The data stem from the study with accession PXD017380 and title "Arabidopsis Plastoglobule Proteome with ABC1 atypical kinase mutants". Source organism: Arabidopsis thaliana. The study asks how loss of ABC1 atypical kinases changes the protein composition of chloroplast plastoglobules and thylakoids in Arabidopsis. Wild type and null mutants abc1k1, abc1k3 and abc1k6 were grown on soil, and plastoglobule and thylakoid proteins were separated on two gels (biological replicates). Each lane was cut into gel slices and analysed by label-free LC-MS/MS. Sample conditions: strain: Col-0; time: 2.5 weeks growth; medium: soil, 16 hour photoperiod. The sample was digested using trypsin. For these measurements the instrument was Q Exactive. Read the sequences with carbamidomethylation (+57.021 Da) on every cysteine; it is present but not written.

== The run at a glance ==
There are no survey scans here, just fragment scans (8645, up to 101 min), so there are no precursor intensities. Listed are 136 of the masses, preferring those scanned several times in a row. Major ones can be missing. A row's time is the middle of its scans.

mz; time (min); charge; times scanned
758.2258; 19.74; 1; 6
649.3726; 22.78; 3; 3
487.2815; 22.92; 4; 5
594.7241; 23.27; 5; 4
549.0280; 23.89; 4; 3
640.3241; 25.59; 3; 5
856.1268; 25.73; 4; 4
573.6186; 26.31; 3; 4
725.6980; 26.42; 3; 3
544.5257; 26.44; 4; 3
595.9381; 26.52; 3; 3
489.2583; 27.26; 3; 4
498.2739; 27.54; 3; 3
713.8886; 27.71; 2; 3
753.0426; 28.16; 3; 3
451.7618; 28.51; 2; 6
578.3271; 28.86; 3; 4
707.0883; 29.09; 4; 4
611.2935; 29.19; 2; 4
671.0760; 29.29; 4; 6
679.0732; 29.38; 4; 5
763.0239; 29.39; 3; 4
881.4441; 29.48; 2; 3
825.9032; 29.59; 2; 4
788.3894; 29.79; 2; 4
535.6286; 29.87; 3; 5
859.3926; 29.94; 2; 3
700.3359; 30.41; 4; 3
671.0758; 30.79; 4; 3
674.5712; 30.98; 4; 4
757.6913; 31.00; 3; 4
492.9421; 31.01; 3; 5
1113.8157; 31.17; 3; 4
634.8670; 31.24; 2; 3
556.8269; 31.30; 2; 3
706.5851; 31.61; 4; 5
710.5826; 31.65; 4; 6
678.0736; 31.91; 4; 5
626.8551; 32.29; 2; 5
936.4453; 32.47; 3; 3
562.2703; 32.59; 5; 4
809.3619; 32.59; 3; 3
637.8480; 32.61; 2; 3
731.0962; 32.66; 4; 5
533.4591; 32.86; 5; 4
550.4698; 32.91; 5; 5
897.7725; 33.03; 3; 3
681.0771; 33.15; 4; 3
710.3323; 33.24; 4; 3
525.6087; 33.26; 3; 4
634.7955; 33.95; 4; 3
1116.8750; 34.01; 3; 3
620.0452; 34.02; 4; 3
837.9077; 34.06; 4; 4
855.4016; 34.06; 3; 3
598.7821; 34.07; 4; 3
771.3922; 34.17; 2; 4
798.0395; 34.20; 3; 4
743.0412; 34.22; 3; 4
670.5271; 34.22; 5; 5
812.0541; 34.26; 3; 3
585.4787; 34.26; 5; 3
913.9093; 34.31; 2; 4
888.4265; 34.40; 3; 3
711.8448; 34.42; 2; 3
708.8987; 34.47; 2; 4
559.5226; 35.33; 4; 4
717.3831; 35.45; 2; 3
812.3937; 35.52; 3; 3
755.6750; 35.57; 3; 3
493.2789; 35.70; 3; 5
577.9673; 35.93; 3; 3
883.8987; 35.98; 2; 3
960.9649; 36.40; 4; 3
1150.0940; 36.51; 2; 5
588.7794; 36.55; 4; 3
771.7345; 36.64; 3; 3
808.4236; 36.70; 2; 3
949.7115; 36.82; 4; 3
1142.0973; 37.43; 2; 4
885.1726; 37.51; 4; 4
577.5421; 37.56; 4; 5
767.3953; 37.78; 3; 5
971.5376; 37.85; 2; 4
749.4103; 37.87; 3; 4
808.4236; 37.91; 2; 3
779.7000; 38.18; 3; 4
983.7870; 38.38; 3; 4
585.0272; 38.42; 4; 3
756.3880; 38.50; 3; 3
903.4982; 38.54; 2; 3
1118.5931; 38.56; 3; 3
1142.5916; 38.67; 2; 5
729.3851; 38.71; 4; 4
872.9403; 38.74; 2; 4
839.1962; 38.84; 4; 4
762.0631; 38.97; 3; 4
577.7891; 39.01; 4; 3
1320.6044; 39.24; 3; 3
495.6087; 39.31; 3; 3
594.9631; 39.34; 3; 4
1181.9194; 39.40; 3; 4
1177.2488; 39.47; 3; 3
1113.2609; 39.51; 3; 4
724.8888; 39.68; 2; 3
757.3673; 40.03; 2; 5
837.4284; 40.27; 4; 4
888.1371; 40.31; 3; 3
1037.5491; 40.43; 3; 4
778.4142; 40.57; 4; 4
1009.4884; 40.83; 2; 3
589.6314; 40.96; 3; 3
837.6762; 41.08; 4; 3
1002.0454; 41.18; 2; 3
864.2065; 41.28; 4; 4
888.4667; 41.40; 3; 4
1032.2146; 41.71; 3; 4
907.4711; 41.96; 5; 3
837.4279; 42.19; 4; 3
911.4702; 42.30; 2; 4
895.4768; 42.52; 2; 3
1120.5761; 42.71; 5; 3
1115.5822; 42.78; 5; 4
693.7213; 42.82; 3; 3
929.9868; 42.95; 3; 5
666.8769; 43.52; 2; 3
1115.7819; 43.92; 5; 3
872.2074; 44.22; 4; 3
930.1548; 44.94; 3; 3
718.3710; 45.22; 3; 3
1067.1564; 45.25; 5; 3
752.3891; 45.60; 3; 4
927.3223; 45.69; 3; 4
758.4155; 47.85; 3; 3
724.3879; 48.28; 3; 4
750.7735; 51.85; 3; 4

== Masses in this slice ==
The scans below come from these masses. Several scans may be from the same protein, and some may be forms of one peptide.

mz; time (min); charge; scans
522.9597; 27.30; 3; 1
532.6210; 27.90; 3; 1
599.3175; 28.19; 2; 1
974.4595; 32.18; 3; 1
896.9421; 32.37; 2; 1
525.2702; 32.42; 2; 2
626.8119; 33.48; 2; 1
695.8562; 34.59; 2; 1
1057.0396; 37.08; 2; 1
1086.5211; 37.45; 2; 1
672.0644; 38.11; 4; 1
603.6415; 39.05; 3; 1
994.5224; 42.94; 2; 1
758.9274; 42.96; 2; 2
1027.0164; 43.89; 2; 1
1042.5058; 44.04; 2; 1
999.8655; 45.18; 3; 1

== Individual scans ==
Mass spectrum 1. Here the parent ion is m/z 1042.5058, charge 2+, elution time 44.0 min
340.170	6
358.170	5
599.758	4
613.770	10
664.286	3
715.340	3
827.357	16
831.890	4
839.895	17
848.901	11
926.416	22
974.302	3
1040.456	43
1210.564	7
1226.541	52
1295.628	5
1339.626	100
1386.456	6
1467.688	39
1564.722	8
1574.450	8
Fragment ions: none made
Top candidate: no peptide assigned

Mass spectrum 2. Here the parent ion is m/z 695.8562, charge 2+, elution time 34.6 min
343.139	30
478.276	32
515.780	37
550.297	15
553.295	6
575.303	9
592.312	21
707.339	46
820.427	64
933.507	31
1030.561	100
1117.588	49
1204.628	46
Fragment ions:
m/z 592.312: y5
m/z 707.339: y6 +D
m/z 820.427: y7 +I
m/z 933.507: y8 +L
m/z 1030.561: y9 +P
m/z 515.780: y9++
m/z 1117.588: y10 +S
m/z 1204.628: y11 +S
m/z 550.297: y10-H2O++
m/z 343.139: b3-H2O
Top candidate: WSSPLIDNPAYK [99%]

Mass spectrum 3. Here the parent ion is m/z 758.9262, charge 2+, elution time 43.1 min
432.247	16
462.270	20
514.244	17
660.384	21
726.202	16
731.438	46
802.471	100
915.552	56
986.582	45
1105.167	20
Fragment ions:
m/z 660.384: y6
m/z 731.438: y7 +A
m/z 802.471: y8 +A
m/z 915.552: y9 +I
m/z 986.582: y10 +A
Top candidate: VGINM(+15.99)AIAAVVSDLK [90%]

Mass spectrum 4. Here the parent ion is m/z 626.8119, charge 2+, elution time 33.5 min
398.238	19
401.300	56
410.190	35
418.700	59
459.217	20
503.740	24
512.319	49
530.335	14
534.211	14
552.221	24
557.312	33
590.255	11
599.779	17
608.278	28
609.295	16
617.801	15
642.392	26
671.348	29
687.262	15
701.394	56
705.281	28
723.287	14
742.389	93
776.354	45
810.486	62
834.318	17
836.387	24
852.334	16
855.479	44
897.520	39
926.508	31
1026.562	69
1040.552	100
Fragment ions:
m/z 530.335: y4
m/z 701.394: y6 +GN
m/z 557.312: y10++
m/z 552.221: b5
m/z 723.287: b7 +GN
m/z 852.334: b8 +E
m/z 512.319: y4-H2O
m/z 534.211: b5-H2O
m/z 705.281: b7-H2O
m/z 834.318: b8-H2O
m/z 617.801: p-H2O++
Top candidate: DLAVEGNEIIR plus an aluminium ion in place of three protons (+23.958 Da), site not determined [35%]

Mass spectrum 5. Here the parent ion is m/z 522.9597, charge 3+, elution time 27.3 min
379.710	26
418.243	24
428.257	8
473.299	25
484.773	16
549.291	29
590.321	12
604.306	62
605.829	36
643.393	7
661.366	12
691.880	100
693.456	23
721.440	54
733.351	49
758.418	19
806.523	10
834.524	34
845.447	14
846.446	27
Fragment ions:
m/z 418.243: y4
m/z 604.306: y6 +GE
m/z 733.351: y7 +E
m/z 846.446: y8 +L
m/z 691.880: y13++
m/z 428.257: b4
m/z 721.440: b7 +PPV
m/z 834.524: b8 +L
m/z 661.366: b13++
Top candidate: ALSRPPVLEGEATAR [99%]

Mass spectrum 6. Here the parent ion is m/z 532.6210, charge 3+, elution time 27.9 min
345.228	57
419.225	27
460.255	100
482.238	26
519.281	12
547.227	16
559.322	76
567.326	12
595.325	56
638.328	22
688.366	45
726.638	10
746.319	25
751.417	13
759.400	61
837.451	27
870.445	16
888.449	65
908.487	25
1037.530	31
Fragment ions:
m/z 345.228: y3 +AVR
m/z 460.255: y4 +D
m/z 559.322: y5 +V
m/z 688.366: y6 +E
m/z 759.400: y7 +A
m/z 888.449: y8 +E
m/z 482.238: b4
m/z 595.325: b5 +I
m/z 837.451: b7 +IE
m/z 419.225: b7++
m/z 908.487: b8 +A
m/z 1037.530: b9 +E
m/z 870.445: y8-H2O
m/z 567.326: a5
Top candidate: TKDHIIEAEVDAVR [99%]

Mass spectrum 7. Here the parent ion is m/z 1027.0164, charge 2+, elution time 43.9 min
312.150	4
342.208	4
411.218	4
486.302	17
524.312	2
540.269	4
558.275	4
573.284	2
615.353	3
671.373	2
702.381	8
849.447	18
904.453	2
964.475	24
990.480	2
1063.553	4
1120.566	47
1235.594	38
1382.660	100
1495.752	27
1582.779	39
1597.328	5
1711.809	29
Fragment ions:
m/z 486.302: y4
m/z 615.353: y5 +E
m/z 702.381: y6 +S
m/z 849.447: y7 +F
m/z 964.475: y8 +D
m/z 1063.553: y9 +V
m/z 1120.566: y10 +G
m/z 1235.594: y11 +D
m/z 1382.660: y12 +F
m/z 1495.752: y13 +L
m/z 1582.779: y14 +S
m/z 1711.809: y15 +E
m/z 342.208: b3 +VEI
m/z 558.275: b5 +ES
m/z 671.373: b6 +L
m/z 990.480: b9 +FDG
m/z 904.453: y16-NH3++
m/z 540.269: b5-H2O
Top candidate: VEIESLFDGVDFSEPLTR [99%]

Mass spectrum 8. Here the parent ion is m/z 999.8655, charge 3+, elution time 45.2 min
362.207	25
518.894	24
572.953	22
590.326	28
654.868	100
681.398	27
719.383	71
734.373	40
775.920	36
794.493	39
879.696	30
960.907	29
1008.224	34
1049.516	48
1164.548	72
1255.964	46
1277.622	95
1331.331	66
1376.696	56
Fragment ions:
m/z 362.207: y3 +SQK
m/z 590.326: y5 +VE
m/z 734.373: y7 +GS
m/z 1049.516: y10 +SDI
m/z 1164.548: y11 +D
m/z 1277.622: y12 +L
m/z 1376.696: y13 +V
m/z 681.398: b8
m/z 794.493: b9 +I
Top candidate: VPIAATGAISIENAEIAVLDSDIGSVESQK [90%]

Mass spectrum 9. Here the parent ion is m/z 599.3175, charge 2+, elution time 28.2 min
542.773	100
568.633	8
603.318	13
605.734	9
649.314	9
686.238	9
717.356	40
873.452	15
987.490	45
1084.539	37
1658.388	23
Fragment ions:
m/z 603.318: y5
m/z 717.356: y6 +N
m/z 873.452: y8 +GV
m/z 987.490: y9 +N
m/z 1084.539: y10 +P
m/z 542.773: y10++
Top candidate: IPNGVNGLEER [99%]

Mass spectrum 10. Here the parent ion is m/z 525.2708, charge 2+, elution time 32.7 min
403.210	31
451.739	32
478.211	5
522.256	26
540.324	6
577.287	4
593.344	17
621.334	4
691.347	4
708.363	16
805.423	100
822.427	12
Fragment ions:
m/z 522.256: y4
m/z 621.334: y5 +V
m/z 708.363: y6 +S
m/z 805.423: y7 +P
m/z 403.210: y7++
m/z 451.739: y8++ +P
m/z 691.347: y6-NH3
Top candidate: FPPSVPYDK [99%]

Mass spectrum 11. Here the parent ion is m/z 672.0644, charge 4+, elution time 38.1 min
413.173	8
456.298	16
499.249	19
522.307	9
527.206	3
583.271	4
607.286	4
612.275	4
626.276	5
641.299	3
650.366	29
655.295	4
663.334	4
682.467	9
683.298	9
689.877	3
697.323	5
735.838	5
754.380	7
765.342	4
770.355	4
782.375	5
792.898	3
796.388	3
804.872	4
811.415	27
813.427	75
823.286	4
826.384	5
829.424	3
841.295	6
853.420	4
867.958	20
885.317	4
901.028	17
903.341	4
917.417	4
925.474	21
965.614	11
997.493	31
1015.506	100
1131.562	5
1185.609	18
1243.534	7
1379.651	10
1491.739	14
Fragment ions:
m/z 903.341: y9
m/z 1243.534: y13
m/z 735.838: y15++ +VQ
m/z 612.275: b6
m/z 683.298: b7 +A
m/z 782.375: b8 +V
m/z 853.420: b9 +A
m/z 885.317: y9-H2O
m/z 826.384: y18-H2O++
m/z 765.342: b8-NH3
m/z 754.380: a8
Top candidate: GVNPDEAVAYGAAVQGGILSGEGGDETK with an aluminium ion in place of three protons (+23.958 Da); the site is not settled [40%]

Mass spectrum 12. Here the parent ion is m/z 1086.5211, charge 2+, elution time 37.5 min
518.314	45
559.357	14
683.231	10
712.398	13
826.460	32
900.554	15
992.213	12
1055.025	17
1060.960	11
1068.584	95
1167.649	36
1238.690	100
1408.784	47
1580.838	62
Fragment ions:
m/z 518.314: y4
m/z 712.398: y6 +GH
m/z 1068.584: y9 +GWL
m/z 1167.649: y10 +V
m/z 1238.690: y11 +A
m/z 1408.784: y13 +GI
m/z 1580.838: y15 +GD
Top candidate: AGSM(+15.99)DNGDGIAVGWLGHPVFR [90%]

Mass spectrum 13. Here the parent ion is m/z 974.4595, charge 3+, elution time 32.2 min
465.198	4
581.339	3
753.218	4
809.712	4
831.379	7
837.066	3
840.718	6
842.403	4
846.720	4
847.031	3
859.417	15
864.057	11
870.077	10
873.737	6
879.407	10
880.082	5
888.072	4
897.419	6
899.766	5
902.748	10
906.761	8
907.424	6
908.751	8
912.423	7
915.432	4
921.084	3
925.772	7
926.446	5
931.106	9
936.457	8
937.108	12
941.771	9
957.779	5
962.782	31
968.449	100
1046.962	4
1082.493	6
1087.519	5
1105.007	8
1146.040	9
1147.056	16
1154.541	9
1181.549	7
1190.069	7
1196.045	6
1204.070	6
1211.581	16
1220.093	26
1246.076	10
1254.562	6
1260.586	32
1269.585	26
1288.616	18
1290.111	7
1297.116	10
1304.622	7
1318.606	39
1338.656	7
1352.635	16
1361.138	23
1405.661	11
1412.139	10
Fragment ions: none made
Top candidate: no reliable match

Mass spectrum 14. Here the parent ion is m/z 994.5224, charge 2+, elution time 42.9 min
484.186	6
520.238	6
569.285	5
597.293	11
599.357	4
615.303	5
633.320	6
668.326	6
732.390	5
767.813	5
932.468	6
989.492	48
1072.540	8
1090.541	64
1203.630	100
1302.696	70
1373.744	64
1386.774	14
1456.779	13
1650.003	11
Fragment ions:
m/z 520.238: y4
m/z 633.320: y5 +I
m/z 732.390: y6 +V
m/z 932.468: y8 +AE
m/z 989.492: y9 +G
m/z 1090.541: y10 +T
m/z 1203.630: y11 +L
m/z 1302.696: y12 +V
m/z 1373.744: y13 +A
m/z 615.303: b6
m/z 1072.540: y10-H2O
m/z 597.293: b6-H2O
m/z 668.326: b7-H2O
Top candidate: ASLDDLAVLTGAEVISEER [90%]

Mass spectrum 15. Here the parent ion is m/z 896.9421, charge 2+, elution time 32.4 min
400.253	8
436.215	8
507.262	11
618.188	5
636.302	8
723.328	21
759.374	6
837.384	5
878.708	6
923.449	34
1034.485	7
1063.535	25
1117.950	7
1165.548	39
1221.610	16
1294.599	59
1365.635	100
Fragment ions:
m/z 436.215: y3 +W(+31.99)AK
m/z 507.262: y4 +A
m/z 636.302: y5 +E
m/z 723.328: y6 +S
m/z 923.449: y8 +SL
m/z 1165.548: y10 +NQ
m/z 1294.599: y11 +E
m/z 1365.635: y12 +A
m/z 1034.485: y9-NH3
m/z 759.374: y14-H2O++
Top candidate: VSAGLAENQSLSEAW(+31.99)AK [85%]

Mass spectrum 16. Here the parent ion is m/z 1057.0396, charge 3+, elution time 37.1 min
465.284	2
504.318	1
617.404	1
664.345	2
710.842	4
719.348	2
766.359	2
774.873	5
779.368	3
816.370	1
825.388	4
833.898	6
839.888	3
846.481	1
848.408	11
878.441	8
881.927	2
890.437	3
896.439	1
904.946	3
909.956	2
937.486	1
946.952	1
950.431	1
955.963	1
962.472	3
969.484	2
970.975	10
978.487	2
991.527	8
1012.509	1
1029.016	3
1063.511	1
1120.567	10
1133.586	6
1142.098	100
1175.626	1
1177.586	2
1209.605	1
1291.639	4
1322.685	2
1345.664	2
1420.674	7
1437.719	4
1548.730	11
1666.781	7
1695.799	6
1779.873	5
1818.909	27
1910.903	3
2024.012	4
Fragment ions: none made
Top candidate: unassigned

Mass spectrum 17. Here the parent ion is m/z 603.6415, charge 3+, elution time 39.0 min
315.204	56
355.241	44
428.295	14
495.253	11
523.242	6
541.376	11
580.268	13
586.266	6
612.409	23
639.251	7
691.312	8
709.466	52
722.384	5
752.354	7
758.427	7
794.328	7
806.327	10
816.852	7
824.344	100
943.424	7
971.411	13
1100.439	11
Fragment ions: none made
Top candidate: unknown

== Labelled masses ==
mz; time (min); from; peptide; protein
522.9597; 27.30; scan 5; ALSRPPVLEGEATAR; PYD2
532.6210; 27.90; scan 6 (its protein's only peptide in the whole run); TKDHIIEAEVDAVR; F9F8.12 (rests on one peptide)
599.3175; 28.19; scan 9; IPNGVNGLEER; PYD2
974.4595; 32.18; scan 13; unlabelled; -
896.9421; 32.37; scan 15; VSAGLAENQSLSEAW(+31.99)AK; psbB
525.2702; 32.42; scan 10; FPPSVPYDK; CNX1
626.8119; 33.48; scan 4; DLAVEGNEIIR with an aluminium ion in place of three protons (+23.958 Da); the site is not settled (only a guess); rbcL, if the peptide is right
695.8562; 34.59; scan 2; WSSPLIDNPAYK; CNX1 (or a close relative)
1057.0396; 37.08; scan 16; unlabelled; -
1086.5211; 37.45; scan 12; AGSM(+15.99)DNGDGIAVGWLGHPVFR; psbB
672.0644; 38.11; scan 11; GVNPDEAVAYGAAVQGGILSGEGGDETK with an aluminium ion in place of three protons (+23.958 Da); the site is not settled (only a guess); BIP1 (or a close relative), if the peptide is right
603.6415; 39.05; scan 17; unlabelled; -
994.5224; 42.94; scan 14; ASLDDLAVLTGAEVISEER; At3g13860
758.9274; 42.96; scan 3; VGINM(+15.99)AIAAVVSDLK; At3g13860
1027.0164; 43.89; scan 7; VEIESLFDGVDFSEPLTR; BIP1 (or a close relative)
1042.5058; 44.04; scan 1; unlabelled; -
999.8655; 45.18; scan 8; VPIAATGAISIENAEIAVLDSDIGSVESQK; RPN2

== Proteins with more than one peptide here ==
- Scans 2 and 10: 2 peptides of Calnexin homolog 1 (CNX1, P29402). These scans cover residues 170-178 and 330-341 of its 530 residues. 1 of the peptides could also come from a close relative.
- Scans 3 and 14: 2 peptides of Chaperonin CPN60-like 2, mitochondrial (At3g13860, Q93ZM7). These scans cover residues 148-162 and 317-335 of its 572 residues.
- Scans 5 and 9: 2 peptides of Dihydropyrimidinase (PYD2, Q9FMP3). These scans cover residues 252-266 and 378-388 of its 531 residues.
- Scans 12 and 15: 2 peptides of Photosystem II CP47 reaction center protein (psbB, P56777). These scans cover residues 288-304 and 327-347 of its 508 residues.